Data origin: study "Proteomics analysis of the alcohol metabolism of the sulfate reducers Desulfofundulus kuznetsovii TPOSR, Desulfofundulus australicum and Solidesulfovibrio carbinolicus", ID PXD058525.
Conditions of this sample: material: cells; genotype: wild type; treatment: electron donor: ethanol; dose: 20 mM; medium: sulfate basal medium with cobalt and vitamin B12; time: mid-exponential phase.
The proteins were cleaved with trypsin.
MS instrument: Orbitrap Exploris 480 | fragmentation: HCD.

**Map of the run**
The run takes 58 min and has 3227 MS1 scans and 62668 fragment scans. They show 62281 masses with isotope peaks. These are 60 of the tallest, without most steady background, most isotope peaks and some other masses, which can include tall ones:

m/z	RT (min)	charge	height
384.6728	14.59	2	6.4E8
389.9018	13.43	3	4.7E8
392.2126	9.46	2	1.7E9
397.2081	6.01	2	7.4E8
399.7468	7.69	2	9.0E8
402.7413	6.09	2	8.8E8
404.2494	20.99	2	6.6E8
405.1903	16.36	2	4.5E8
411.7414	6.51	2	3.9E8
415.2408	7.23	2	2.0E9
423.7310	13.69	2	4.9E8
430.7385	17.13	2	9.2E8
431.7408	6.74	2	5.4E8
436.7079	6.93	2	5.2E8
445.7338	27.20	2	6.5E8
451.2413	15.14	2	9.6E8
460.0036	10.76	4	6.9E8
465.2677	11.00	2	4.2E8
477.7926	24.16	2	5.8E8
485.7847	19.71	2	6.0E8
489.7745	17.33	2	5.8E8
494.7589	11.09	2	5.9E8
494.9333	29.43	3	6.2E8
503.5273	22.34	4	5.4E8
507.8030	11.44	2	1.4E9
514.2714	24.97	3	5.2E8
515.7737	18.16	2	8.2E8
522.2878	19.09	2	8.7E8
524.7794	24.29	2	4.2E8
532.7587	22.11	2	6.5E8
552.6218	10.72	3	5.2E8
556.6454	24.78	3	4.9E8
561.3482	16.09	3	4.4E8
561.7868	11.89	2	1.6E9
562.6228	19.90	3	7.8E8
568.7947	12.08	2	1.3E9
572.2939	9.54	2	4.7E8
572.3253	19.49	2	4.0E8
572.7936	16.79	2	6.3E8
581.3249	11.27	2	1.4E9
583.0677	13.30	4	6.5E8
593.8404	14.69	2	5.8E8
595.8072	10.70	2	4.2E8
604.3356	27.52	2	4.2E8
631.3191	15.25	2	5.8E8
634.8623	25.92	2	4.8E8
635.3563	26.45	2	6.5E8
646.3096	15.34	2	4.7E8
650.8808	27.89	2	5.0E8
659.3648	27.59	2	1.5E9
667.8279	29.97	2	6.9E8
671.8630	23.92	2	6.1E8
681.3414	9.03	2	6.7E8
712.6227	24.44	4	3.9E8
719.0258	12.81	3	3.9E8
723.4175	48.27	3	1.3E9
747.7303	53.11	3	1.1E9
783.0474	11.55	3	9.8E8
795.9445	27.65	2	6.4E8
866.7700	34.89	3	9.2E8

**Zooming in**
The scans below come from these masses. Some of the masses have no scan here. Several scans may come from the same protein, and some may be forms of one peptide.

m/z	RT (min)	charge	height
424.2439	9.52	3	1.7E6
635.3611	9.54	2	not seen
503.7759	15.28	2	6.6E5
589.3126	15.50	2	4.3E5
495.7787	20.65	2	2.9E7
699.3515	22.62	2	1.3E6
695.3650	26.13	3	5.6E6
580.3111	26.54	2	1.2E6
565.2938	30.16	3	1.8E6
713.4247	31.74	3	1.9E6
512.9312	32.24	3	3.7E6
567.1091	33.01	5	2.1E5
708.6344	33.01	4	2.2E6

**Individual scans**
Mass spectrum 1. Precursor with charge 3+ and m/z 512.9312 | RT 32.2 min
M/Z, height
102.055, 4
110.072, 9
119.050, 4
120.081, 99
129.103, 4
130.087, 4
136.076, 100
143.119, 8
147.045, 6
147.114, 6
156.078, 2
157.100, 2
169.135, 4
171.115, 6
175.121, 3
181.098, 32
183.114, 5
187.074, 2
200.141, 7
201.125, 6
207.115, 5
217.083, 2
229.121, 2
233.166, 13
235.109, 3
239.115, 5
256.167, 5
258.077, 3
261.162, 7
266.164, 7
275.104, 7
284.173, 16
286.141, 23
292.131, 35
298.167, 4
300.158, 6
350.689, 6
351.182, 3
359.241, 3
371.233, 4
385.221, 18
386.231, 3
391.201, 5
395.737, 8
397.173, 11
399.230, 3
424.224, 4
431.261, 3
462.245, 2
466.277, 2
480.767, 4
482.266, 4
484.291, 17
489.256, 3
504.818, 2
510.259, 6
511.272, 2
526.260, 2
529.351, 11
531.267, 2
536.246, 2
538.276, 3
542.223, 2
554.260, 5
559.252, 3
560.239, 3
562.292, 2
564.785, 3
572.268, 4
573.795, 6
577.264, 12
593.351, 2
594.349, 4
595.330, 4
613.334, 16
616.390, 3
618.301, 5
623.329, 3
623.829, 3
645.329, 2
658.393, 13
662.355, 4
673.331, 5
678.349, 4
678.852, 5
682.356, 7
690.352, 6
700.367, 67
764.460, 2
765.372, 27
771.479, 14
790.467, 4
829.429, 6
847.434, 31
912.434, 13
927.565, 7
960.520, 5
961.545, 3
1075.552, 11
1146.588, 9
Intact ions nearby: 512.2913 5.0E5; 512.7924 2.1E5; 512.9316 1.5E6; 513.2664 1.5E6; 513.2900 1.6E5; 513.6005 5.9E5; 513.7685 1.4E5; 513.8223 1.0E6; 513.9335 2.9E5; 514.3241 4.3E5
Match: YQVADLFSEVTHK
Probability: 99%
Assignments: E immonium at 102.055, H immonium at 110.072, F immonium at 120.081, y1-18 at 129.103, y1-17 at 130.087, Y immonium at 136.076, int. VA-28 at 143.119, y1 at 147.114, int. VA at 171.115, int. VT-18 at 183.114, int. AD at 187.074, int. VT at 201.125, int. FS-28 at 207.115, int. SE at 217.083, int. DL at 229.121, int. LF-28 at 233.166, int. FS at 235.109, int. TH at 239.115, int. LF at 261.162, y2-18 at 266.164, b2-17 at 275.104, y2 at 284.173, int. VAD at 286.141, b2 at 292.131, y5-18(2+) at 298.167, int. ADL at 300.158, y6(2+) at 350.689, y3 at 385.221, b3 at 391.201, y7(2+) at 424.224, y4-18 at 466.277, y8(2+) at 480.767, y4 at 484.291, y9(2+) at 538.276, b5-18 at 559.252, b5-17 at 560.239, y10-18(2+) at 564.785, y10(2+) at 573.795, b5 at 577.264, y5-18 at 595.330, y5 at 613.334, y11(2+) at 623.329, y11(2+) 13C at 623.829, a6 at 662.355, b6-17 at 673.331, y12-18(2+) at 678.349, y12-17(2+) at 678.852, y6-18 at 682.356, b6 at 690.352, y6 at 700.367, y7-18 at 829.429, y7 at 847.434, y8 at 960.520, y9 at 1075.552, y10 at 1146.588
Likely interfering peptide: VGVLEGILAR, 2+, precursor 513.82. Ions: b2 at 157.100, y1 at 175.121, b3 at 256.167, y3 at 359.241, y5 at 529.351, y6 at 658.393, y7 at 771.479, y9 at 927.565

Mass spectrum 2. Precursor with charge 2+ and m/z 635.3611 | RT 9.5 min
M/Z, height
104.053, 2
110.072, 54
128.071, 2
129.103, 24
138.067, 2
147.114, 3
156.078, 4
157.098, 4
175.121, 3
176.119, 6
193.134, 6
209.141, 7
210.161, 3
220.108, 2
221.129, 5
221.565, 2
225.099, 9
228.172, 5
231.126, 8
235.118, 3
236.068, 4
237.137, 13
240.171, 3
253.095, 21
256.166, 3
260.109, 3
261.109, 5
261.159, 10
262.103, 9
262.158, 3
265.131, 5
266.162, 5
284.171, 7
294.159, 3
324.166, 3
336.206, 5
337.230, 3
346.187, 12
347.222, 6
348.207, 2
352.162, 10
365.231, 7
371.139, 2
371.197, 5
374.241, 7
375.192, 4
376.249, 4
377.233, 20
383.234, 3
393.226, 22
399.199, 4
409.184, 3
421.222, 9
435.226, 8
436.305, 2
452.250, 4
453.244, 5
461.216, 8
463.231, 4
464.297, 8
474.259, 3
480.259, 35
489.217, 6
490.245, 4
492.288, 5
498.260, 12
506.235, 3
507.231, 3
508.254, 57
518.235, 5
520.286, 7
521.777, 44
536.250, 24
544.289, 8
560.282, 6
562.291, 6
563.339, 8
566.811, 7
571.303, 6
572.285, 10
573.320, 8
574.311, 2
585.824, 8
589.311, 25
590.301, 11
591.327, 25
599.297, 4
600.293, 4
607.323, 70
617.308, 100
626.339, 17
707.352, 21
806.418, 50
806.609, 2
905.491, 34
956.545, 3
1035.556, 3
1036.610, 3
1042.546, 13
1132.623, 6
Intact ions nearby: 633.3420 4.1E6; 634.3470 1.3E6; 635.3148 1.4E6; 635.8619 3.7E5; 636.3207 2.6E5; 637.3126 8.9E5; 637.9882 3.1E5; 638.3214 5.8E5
Match: VKHVVFVDNGR
Probability: 99%
Assignments: H immonium at 110.072, y1 at 175.121, b2-18 at 210.161, b2 at 228.172, int. HVV at 336.206, y3 at 346.187, b3-18 at 347.222, b3-17 at 348.207, b3 at 365.231, a4 at 436.305, y8(2+) at 453.244, y4 at 461.216, b4 at 464.297, y9(2+) at 521.777, y5 at 560.282, y10(2+) at 585.824, y6 at 707.352, y7 at 806.418, y8 at 905.491, y9 at 1042.546

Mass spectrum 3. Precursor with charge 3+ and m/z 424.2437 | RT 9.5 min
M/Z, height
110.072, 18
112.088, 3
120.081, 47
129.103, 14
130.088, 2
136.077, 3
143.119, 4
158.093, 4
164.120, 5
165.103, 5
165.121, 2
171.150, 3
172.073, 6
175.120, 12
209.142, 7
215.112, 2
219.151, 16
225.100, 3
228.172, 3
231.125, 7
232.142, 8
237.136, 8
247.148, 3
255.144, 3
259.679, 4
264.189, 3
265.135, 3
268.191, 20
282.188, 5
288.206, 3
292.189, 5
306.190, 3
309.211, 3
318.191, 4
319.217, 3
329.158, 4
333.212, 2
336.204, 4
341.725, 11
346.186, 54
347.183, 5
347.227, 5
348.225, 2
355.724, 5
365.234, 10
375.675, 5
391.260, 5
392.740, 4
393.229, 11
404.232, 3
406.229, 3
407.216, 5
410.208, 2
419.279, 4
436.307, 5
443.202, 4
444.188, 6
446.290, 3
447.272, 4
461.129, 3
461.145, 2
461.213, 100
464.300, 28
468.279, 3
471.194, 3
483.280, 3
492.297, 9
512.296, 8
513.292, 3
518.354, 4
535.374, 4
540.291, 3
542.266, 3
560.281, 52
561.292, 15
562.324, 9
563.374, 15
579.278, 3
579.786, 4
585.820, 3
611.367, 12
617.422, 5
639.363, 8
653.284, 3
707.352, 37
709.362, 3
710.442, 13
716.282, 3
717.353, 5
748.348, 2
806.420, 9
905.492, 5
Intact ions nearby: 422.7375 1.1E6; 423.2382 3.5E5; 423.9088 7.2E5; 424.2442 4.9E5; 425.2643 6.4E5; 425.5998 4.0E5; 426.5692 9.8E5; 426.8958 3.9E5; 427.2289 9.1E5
Match: VKHVVFVDNGR selected as M+1
Probability: 99%
Assignments: H immonium at 110.072, R-17 immonium at 112.088, F immonium at 120.081, y1-17 at 158.093, int. NG at 172.073, y1 at 175.120, int. HV-28 at 209.142, b2 at 228.172, y2 at 232.142, int. HV at 237.136, b5(2+) at 282.188, y3-17 at 329.158, int. HVV at 336.204, y3 at 346.186, b6(2+) at 355.724, b3 at 365.234, a4 at 436.307, y4-18 at 443.202, y4-17 at 444.188, b4-18 at 446.290, b4-17 at 447.272, y4 at 461.213, b4 at 464.300, a5 at 535.374, y5-18 at 542.266, y5 at 560.281, b5 at 563.374, y6 at 707.352, b6 at 710.442, y7 at 806.420, y8 at 905.492

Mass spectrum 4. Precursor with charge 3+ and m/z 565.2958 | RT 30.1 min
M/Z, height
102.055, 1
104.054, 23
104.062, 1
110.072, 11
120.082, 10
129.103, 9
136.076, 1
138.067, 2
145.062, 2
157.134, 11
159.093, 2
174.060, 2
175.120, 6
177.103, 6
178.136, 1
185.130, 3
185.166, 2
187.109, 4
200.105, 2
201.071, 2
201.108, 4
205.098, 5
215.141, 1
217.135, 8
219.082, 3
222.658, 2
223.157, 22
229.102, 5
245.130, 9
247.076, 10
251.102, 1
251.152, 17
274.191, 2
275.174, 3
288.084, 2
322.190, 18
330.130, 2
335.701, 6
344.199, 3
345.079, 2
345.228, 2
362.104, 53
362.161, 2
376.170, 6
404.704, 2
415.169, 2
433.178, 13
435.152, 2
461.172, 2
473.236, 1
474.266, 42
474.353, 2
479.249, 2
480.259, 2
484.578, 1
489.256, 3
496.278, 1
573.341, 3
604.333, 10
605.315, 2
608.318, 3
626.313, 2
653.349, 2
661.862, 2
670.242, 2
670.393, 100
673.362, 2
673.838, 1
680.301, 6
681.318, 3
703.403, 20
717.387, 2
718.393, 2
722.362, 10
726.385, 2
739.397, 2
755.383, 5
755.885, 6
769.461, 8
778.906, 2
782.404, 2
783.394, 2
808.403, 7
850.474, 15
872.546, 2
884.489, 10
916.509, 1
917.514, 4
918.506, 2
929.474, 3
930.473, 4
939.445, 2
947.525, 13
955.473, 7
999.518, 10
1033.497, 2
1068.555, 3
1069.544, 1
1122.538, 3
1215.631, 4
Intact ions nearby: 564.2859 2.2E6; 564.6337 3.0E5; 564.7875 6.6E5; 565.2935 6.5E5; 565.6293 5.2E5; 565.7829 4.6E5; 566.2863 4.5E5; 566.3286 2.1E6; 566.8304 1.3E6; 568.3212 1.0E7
Match: HLPMFLFKDQDFR
Probability: 90%
Assignments: M immonium at 104.054, H immonium at 110.072, F immonium at 120.082, y1 at 175.120, a2 at 223.157, b2 at 251.152, y2 at 322.190, int. PMF at 376.170, y6(2+) at 404.704, b4 at 479.249, int. LPMF at 489.256, y9(2+) at 608.318, b5 at 626.313, y10(2+) at 673.838, y5 at 680.301, y11(2+) at 722.362, b6 at 739.397, y12(2+) at 778.906, y6 at 808.403, y7 at 955.473, y8 at 1068.555, y9 at 1215.631

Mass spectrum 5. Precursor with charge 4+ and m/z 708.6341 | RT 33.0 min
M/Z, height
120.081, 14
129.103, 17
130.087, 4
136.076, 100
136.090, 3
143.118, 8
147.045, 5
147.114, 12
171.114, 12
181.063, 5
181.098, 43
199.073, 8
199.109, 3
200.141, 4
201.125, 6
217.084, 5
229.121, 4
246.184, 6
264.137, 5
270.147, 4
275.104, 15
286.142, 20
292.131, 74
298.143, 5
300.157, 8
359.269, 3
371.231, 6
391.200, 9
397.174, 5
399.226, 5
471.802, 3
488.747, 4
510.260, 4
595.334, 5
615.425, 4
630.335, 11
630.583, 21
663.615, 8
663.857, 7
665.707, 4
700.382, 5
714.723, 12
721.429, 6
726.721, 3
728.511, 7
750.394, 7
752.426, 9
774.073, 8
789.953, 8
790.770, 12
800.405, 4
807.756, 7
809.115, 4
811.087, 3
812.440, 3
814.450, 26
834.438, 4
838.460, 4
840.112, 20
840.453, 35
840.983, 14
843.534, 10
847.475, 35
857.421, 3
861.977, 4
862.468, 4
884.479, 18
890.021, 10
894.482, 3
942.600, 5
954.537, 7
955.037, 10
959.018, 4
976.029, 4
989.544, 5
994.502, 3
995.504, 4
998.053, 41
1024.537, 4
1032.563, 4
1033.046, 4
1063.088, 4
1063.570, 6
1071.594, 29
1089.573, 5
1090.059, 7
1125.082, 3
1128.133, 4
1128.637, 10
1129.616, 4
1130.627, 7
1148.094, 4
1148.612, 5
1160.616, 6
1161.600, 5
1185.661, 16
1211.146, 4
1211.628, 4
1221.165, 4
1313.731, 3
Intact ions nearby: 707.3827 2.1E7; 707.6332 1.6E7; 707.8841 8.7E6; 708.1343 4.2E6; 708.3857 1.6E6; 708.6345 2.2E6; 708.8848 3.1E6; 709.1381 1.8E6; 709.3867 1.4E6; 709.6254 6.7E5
Against scan 1, this peptide measures about 1294.74 Da heavier. The peaks in common include scan 1's b2, b3 and y1. Shifted by that mass, divided by the ion's charge: scan 1's y6(2+) to 998.053 (y17(2+) here), y7(2+) to 1071.594 (y18(2+) here), y8(2+) to 1128.133 (y19(2+) here), y9(2+) to 1185.661 (y20(2+) here), y10(2+) to 1221.165 (y21(2+) here).
Match: YQVADLFSEVTHKQQDVDIQKLVK
Probability: 99%
Assignments: F immonium at 120.081, y1-18 at 129.103, y1-17 at 130.087, Y immonium at 136.076, int. VA-28 at 143.118, y1 at 147.114, int. VA at 171.114, int. SE-18 at 199.073, int. VT at 201.125, int. SE at 217.084, int. DL at 229.121, y2 at 246.184, a2 at 264.137, b2-17 at 275.104, int. VAD at 286.142, b2 at 292.131, int. ADL at 300.157, y3 at 359.269, b3 at 391.200, int. VADL at 399.226, y8(2+) at 471.802, y5 at 615.425, y17(3+) at 665.707, y18(3+) at 714.723, y12(2+) at 721.429, y6 at 728.511, y19(3+) at 752.426, y13(2+) at 789.953, y20(3+) at 790.770, y21(3+) at 814.450, y7 at 843.534, y22(3+) at 847.475, y15(2+) at 890.021, y8 at 942.600, y16(2+) at 954.537, y16(2+) 13C at 955.037, y17-17(2+) at 989.544, y17(2+) at 998.053, y18-17(2+) at 1063.088, y18(2+) at 1071.594, y19(2+) at 1128.133, y19(2+) 13C at 1128.637, y20(2+) at 1185.661, y21(2+) at 1221.165, y11 at 1313.731

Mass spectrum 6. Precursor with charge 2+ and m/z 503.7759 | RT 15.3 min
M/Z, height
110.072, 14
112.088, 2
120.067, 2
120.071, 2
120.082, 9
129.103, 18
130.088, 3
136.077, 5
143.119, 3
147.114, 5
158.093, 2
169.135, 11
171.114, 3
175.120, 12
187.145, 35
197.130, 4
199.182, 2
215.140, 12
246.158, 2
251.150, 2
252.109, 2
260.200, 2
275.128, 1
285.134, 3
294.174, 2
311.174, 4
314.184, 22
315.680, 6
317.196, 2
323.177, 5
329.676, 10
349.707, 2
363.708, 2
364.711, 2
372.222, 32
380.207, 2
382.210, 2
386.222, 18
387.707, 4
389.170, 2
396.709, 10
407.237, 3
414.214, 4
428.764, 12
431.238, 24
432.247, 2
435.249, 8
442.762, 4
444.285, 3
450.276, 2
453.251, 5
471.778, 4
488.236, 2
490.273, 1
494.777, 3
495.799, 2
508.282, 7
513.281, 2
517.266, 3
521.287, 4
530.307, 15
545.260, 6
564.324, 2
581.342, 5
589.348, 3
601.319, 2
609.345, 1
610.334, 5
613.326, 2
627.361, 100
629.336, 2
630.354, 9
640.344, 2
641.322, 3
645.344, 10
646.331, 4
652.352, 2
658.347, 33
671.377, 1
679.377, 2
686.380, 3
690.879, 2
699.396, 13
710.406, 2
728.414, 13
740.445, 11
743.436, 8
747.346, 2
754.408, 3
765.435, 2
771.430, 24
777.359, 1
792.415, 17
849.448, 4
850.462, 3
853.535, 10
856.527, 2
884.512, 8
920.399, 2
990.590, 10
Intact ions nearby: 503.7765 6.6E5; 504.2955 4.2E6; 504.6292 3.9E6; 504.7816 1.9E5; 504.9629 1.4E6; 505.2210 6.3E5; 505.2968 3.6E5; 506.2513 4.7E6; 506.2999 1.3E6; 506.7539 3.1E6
Match: TLFHTM[Oxidation]LK
Probability: 99%
Assignments: H immonium at 110.072, F immonium at 120.082, y1-18 at 129.103, y1-17 at 130.088, y1 at 147.114, a2 at 187.145, b2-18 at 197.130, b2 at 215.140, y2 at 260.200, y5(2+) at 323.177, y6-64(2+) at 364.711, y6-18(2+) at 387.707, y6(2+) at 396.709, y3 at 407.237, y4-64 at 444.285, y7(2+) at 453.251, prec-64(2+) at 471.778, y4-18 at 490.273, prec-18(2+) at 494.777, y4 at 508.282, y5-64 at 581.342, y5 at 645.344, y6-64 at 728.414, b6 at 747.346, y6 at 792.415
Likely interfering peptide: LGVNHHLIPVNAAR, 3+, precursor 504.29. Ions: b2 at 171.114, y1 at 175.120, y2 at 246.158, y3 at 317.196, y4 at 431.238, b5 at 521.287, y5 at 530.307, y6 at 627.361, b6 at 658.347, y7 at 740.445, b7 at 771.430, y8 at 853.535, b8 at 884.512, y9 at 990.590

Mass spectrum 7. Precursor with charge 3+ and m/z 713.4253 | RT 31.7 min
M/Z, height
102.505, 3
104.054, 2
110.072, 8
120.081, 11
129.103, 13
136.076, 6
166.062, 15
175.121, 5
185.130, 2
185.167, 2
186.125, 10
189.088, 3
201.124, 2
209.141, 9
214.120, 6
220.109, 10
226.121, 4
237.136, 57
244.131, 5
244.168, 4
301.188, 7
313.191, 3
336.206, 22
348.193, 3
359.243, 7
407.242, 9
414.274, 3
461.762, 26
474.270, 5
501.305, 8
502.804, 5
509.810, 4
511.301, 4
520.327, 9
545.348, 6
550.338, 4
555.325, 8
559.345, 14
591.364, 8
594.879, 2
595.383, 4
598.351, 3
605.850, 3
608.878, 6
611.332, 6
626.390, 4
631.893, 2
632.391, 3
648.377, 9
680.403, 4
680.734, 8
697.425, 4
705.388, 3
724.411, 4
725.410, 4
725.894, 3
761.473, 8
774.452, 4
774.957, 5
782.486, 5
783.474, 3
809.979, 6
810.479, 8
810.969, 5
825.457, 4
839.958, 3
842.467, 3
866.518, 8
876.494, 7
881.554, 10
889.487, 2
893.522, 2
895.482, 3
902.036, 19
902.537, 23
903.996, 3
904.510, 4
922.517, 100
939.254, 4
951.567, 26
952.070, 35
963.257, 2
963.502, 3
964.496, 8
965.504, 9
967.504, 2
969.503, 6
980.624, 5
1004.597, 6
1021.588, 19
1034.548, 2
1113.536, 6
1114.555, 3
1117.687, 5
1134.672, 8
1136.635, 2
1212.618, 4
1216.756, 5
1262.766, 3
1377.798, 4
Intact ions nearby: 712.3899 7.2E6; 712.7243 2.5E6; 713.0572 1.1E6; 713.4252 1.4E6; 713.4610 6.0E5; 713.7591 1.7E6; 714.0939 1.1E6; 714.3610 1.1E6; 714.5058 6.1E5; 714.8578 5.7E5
Match: VHVALAGIDKLVPTLHDALR
Probability: 99%
Assignments: H immonium at 110.072, y1 at 175.121, int. AL at 185.130, a2 at 209.141, b2 at 237.136, int. DK at 244.131, int. ALAG at 313.191, b3 at 336.206, y3 at 359.243, b4 at 407.242, y8(2+) at 461.762, y4 at 474.270, b10(2+) at 502.804, y9(2+) at 511.301, b5 at 520.327, b11-18(2+) at 550.338, b11(2+) at 559.345, b6 at 591.364, b12(2+) at 608.878, y5 at 611.332, y11(2+) at 631.893, y11(2+) 13C at 632.391, b7 at 648.377, y12-18(2+) at 680.403, y6 at 724.411, b8 at 761.473, y14(2+) at 774.452, y14(2+) 13C at 774.957, y15(2+) at 809.979, y15(2+) 13C at 810.479, y7 at 825.457, y16(2+) at 866.518, b9 at 876.494, y17-17(2+) at 893.522, y17(2+) at 902.036, y17(2+) 13C at 902.537, y8-18 at 904.510, y8 at 922.517, y18(2+) at 951.567, y18(2+) 13C at 952.070, b10 at 1004.597, y9 at 1021.588, b11 at 1117.687, y10 at 1134.672, b12 at 1216.756, y11 at 1262.766, y12 at 1377.798

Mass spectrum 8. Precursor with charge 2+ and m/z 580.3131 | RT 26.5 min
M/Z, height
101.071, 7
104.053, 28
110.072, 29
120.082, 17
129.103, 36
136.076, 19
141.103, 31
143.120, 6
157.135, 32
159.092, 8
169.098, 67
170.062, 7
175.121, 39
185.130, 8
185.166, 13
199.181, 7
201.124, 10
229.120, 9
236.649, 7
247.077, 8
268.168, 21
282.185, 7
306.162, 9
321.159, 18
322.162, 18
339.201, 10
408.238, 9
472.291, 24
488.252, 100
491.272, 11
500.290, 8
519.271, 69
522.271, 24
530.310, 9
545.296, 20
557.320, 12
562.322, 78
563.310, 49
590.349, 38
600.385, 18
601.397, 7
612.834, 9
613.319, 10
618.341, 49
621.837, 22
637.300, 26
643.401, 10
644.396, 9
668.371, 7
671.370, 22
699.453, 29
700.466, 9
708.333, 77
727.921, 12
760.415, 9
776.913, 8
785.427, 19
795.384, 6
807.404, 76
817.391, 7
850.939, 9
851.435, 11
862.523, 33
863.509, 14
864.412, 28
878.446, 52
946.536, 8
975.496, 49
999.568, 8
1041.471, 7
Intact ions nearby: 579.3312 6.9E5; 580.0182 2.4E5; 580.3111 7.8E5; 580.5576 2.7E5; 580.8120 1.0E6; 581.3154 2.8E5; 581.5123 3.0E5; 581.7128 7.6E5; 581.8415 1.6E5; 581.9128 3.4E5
Match: ALPAVADEAFR
Probability: 99%
Assignments: F immonium at 120.082, a2 at 157.135, y1 at 175.121, b2 at 185.130, int. PAV at 268.168, b3 at 282.185, y9(2+) at 488.252, y4 at 522.271, y5 at 637.300, y6 at 708.333, y7 at 807.404, y8 at 878.446, y9 at 975.496

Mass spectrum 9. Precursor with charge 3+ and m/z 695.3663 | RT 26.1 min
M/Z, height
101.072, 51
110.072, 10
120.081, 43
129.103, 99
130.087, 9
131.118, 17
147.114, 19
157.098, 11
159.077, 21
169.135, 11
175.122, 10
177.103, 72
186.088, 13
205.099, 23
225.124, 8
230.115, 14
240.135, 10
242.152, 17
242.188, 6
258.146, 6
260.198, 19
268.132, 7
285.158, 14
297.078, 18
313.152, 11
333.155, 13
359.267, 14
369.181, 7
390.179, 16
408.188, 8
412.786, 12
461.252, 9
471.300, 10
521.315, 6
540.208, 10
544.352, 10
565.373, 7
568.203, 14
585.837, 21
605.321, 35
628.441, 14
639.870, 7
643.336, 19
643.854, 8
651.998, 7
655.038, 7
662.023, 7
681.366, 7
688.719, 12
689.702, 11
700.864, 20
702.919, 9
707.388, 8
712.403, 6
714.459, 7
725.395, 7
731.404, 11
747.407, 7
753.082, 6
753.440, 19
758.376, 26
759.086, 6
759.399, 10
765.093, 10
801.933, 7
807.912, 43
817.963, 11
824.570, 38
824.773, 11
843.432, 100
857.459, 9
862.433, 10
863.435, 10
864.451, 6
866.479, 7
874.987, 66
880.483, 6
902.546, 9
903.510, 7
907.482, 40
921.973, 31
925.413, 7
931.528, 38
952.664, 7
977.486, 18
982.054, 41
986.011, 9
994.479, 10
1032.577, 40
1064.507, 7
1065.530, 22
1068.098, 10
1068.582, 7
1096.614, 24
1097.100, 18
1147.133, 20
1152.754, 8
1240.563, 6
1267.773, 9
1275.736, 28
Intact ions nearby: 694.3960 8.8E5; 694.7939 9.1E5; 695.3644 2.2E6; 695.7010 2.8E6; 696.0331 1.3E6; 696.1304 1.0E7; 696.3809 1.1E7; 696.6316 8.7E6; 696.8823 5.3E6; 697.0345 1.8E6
Match: IQDEEGHPLYSTAVGQVLK
Probability: 90%
Assignments: Q immonium at 101.072, H immonium at 110.072, y1-18 at 129.103, y1-17 at 130.087, y1 at 147.114, b2-17 at 225.124, b2 at 242.152, y2-18 at 242.188, y2 at 260.198, y3 at 359.267, y5 at 544.352, prec-17(3+) at 689.702, y7 at 714.459, y16(2+) at 864.451, y9 at 902.546, y17(2+) at 921.973, y18-17(2+) at 977.486, y18(2+) at 986.011, y12 at 1275.736
Likely interfering peptide: GFQGVTGATTINETHDAEKPVGLVVIK, 4+, precursor 696.13. Ions: b2 at 205.099, b4 at 390.179, y6 at 628.441, y8 at 824.570, y9 at 952.664, y12 at 1267.773

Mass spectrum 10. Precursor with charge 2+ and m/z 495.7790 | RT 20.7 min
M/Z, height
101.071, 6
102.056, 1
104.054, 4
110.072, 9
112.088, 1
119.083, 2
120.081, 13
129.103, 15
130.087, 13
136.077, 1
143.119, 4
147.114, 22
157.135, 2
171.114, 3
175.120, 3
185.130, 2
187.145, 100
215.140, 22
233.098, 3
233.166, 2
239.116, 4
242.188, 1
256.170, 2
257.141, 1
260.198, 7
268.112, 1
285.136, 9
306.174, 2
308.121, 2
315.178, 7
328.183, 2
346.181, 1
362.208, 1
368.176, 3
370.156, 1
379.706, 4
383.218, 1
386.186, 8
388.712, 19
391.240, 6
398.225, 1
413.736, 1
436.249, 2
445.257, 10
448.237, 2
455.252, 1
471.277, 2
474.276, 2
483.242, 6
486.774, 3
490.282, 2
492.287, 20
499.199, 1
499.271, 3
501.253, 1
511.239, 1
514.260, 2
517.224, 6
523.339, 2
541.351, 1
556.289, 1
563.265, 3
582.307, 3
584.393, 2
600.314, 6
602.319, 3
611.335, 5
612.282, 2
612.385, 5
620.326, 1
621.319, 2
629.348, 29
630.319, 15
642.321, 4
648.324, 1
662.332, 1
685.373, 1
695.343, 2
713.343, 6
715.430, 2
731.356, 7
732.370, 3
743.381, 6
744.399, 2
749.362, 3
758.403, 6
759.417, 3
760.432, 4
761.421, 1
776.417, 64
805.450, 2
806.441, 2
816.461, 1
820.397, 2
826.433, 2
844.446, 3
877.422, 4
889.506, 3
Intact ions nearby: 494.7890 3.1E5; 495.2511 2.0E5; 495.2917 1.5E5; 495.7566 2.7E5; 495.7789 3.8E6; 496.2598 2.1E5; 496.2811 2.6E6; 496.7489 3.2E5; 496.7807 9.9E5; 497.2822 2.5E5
Compared with scan 6, the neutral mass is about 15.99 Da lighter. Recurring here: that scan's b2, y1 and y2. Shifted by that mass, divided by the ion's charge: that scan's b6 to 731.356, y3 to 391.240, y4 to 492.287, y5 to 629.348, y5(2+) to 315.178.
Match: TLFHTMLK
Probability: 99%
Assignments: M immonium at 104.054, H immonium at 110.072, F immonium at 120.081, y1-18 at 129.103, y1-17 at 130.087, y1 at 147.114, a2 at 187.145, b2 at 215.140, int. TM at 233.098, int. HT at 239.116, y2-18 at 242.188, int. FH-28 at 257.141, y2 at 260.198, int. FH at 285.136, y5-18(2+) at 306.174, y5(2+) at 315.178, int. TML at 346.181, b3 at 362.208, int. FHT-18 at 368.176, int. HTM at 370.156, y6-18(2+) at 379.706, int. FHT at 386.186, y6(2+) at 388.712, y3 at 391.240, int. LFH at 398.225, y7-18(2+) at 436.249, y7(2+) at 445.257, a4 at 471.277, y4-18 at 474.276, int. HTML at 483.242, prec-18(2+) at 486.774, y4 at 492.287, b4 at 499.271, int. FHTM at 517.224, b5-18 at 582.307, b5 at 600.314, y5-18 at 611.335, y5 at 629.348, b6-18 at 713.343, b6 at 731.356, y6-18 at 758.403, y6 at 776.417, b7-18 at 826.433, b7 at 844.446, y7 at 889.506
Likely interfering peptide: LGASVDWSR, 2+, precursor 495.76. Ions: b2 at 171.114, y1 at 175.120, y3 at 448.237, y4 at 563.265, y5 at 662.332, y6 at 749.362, y7 at 820.397, y8 at 877.422

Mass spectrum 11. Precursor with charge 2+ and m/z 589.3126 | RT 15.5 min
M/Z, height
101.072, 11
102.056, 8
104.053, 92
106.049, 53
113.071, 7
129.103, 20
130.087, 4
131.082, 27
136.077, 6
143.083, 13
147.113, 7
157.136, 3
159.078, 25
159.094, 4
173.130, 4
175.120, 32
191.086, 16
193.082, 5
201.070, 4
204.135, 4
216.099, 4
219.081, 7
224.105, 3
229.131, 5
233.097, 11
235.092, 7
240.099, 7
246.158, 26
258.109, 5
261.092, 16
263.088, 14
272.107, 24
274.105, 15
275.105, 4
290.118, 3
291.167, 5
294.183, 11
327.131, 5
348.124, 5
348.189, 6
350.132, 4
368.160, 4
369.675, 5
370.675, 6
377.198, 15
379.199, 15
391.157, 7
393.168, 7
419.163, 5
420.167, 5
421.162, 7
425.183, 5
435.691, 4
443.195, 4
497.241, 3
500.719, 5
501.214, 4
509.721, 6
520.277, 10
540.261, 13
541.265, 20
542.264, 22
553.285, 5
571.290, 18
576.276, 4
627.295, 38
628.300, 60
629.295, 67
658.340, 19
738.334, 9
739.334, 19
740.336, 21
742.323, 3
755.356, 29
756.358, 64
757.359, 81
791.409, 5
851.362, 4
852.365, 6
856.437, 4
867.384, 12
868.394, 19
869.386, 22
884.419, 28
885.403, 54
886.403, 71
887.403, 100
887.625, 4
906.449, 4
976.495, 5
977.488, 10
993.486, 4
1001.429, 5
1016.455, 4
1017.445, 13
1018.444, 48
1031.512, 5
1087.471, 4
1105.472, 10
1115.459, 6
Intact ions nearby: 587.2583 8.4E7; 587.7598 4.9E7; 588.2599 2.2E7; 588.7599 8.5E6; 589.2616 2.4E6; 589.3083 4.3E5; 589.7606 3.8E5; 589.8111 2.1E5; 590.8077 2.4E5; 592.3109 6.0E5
Match: LAMARDPEFK
Probability: 85%
Assignments: E immonium at 102.056, M immonium at 104.053, y1-18 at 129.103, y1-17 at 130.087, y1 at 147.113, a2 at 157.136, y2 at 294.183, y8(2+) at 497.241, y4 at 520.277, b6 at 658.340, y6 at 791.409, a8 at 856.437, b8 at 884.419, y8 at 993.486, b9 at 1031.512

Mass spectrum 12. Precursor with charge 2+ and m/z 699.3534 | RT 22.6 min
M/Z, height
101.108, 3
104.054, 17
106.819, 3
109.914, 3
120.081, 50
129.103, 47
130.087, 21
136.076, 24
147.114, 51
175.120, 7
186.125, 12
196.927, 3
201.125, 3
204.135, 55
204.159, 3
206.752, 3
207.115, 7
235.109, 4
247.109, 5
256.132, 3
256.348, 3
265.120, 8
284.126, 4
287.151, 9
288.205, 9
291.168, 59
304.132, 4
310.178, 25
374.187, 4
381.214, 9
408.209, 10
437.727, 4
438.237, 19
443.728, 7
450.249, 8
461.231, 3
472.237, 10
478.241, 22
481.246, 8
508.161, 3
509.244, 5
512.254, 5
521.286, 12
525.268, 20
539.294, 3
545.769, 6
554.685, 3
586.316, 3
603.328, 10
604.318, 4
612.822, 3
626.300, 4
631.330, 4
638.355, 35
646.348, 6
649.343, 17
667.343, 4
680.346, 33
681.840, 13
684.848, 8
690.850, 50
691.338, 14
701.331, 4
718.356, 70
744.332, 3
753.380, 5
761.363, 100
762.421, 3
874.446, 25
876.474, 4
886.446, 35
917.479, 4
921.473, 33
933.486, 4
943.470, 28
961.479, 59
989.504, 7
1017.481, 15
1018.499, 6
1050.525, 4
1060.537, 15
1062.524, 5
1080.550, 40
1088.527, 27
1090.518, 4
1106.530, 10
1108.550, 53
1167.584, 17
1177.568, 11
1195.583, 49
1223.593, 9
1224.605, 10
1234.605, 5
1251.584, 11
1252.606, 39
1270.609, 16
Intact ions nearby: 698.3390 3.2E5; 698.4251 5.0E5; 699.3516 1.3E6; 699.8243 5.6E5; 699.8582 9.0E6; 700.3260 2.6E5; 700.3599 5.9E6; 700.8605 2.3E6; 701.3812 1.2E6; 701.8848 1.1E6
Match: RLFADDPAMAYK
Probability: 99%
Assignments: K immonium at 101.108, M immonium at 104.054, F immonium at 120.081, y1-18 at 129.103, y1-17 at 130.087, Y immonium at 136.076, y1 at 147.114, int. DPA at 284.126, y2 at 310.178, y3 at 381.214, b7(2+) at 408.209, b8(2+) at 443.728, b9(2+) at 509.244, y4 at 512.254, b5 at 603.328, b11(2+) at 626.300, y6 at 680.346, b6-17 at 701.331, b6 at 718.356, b8 at 886.446, b9 at 1017.481, a10 at 1060.537, b10 at 1088.527, y11-18 at 1223.593, y11-18 13C at 1224.605, b11 at 1251.584
Likely interfering peptide: SSFRPADISFSGK, 2+, precursor 699.86. Ions: y2 at 204.135, y3 at 291.168, y4 at 438.237, b4 at 478.241, y5 at 525.268, y6 at 638.355, y7 at 753.380, b7 at 761.363, b8 at 874.446, y9 at 921.473, b9 at 961.479, b10 at 1108.550, b11 at 1195.583, b12 at 1252.606

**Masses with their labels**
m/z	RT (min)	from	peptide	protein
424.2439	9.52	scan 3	VKHVVFVDNGR selected as M+1	(Fe-S)-binding protein (A0A4P6HN49)
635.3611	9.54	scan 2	VKHVVFVDNGR	(Fe-S)-binding protein (A0A4P6HN49)
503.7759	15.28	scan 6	TLFHTM[Oxidation]LK	(Fe-S)-binding protein (A0A4P6HN49)
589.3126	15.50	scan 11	LAMARDPEFK	(Fe-S)-binding protein (A0A4P6HN49)
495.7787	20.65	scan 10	TLFHTMLK	(Fe-S)-binding protein (A0A4P6HN49)
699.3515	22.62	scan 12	RLFADDPAMAYK	(Fe-S)-binding protein (A0A4P6HN49)
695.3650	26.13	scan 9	IQDEEGHPLYSTAVGQVLK	(Fe-S)-binding protein (A0A4P6HN49)
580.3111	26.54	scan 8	ALPAVADEAFR	(Fe-S)-binding protein (A0A4P6HN49)
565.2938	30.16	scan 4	HLPMFLFKDQDFR	(Fe-S)-binding protein (A0A4P6HN49)
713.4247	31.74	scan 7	VHVALAGIDKLVPTLHDALR	(Fe-S)-binding protein (A0A4P6HN49)
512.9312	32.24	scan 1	YQVADLFSEVTHK	(Fe-S)-binding protein (A0A4P6HN49)
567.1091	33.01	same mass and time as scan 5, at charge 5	YQVADLFSEVTHKQQDVDIQKLVK	(Fe-S)-binding protein (A0A4P6HN49)
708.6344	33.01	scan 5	YQVADLFSEVTHKQQDVDIQKLVK	(Fe-S)-binding protein (A0A4P6HN49)

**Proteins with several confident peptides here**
- Scans 1, 2, 3, 4, 5, 6, 7, 8, 9, 10, 11 and 12: 10 peptides of (Fe-S)-binding protein (C3Y92_09480, A0A4P6HN49, Solidesulfovibrio carbinolicus). These scans cover residues 162-185, 233-252, 288-308, 390-408, 411-418, 436-459 and 565-576 of its 719 residues.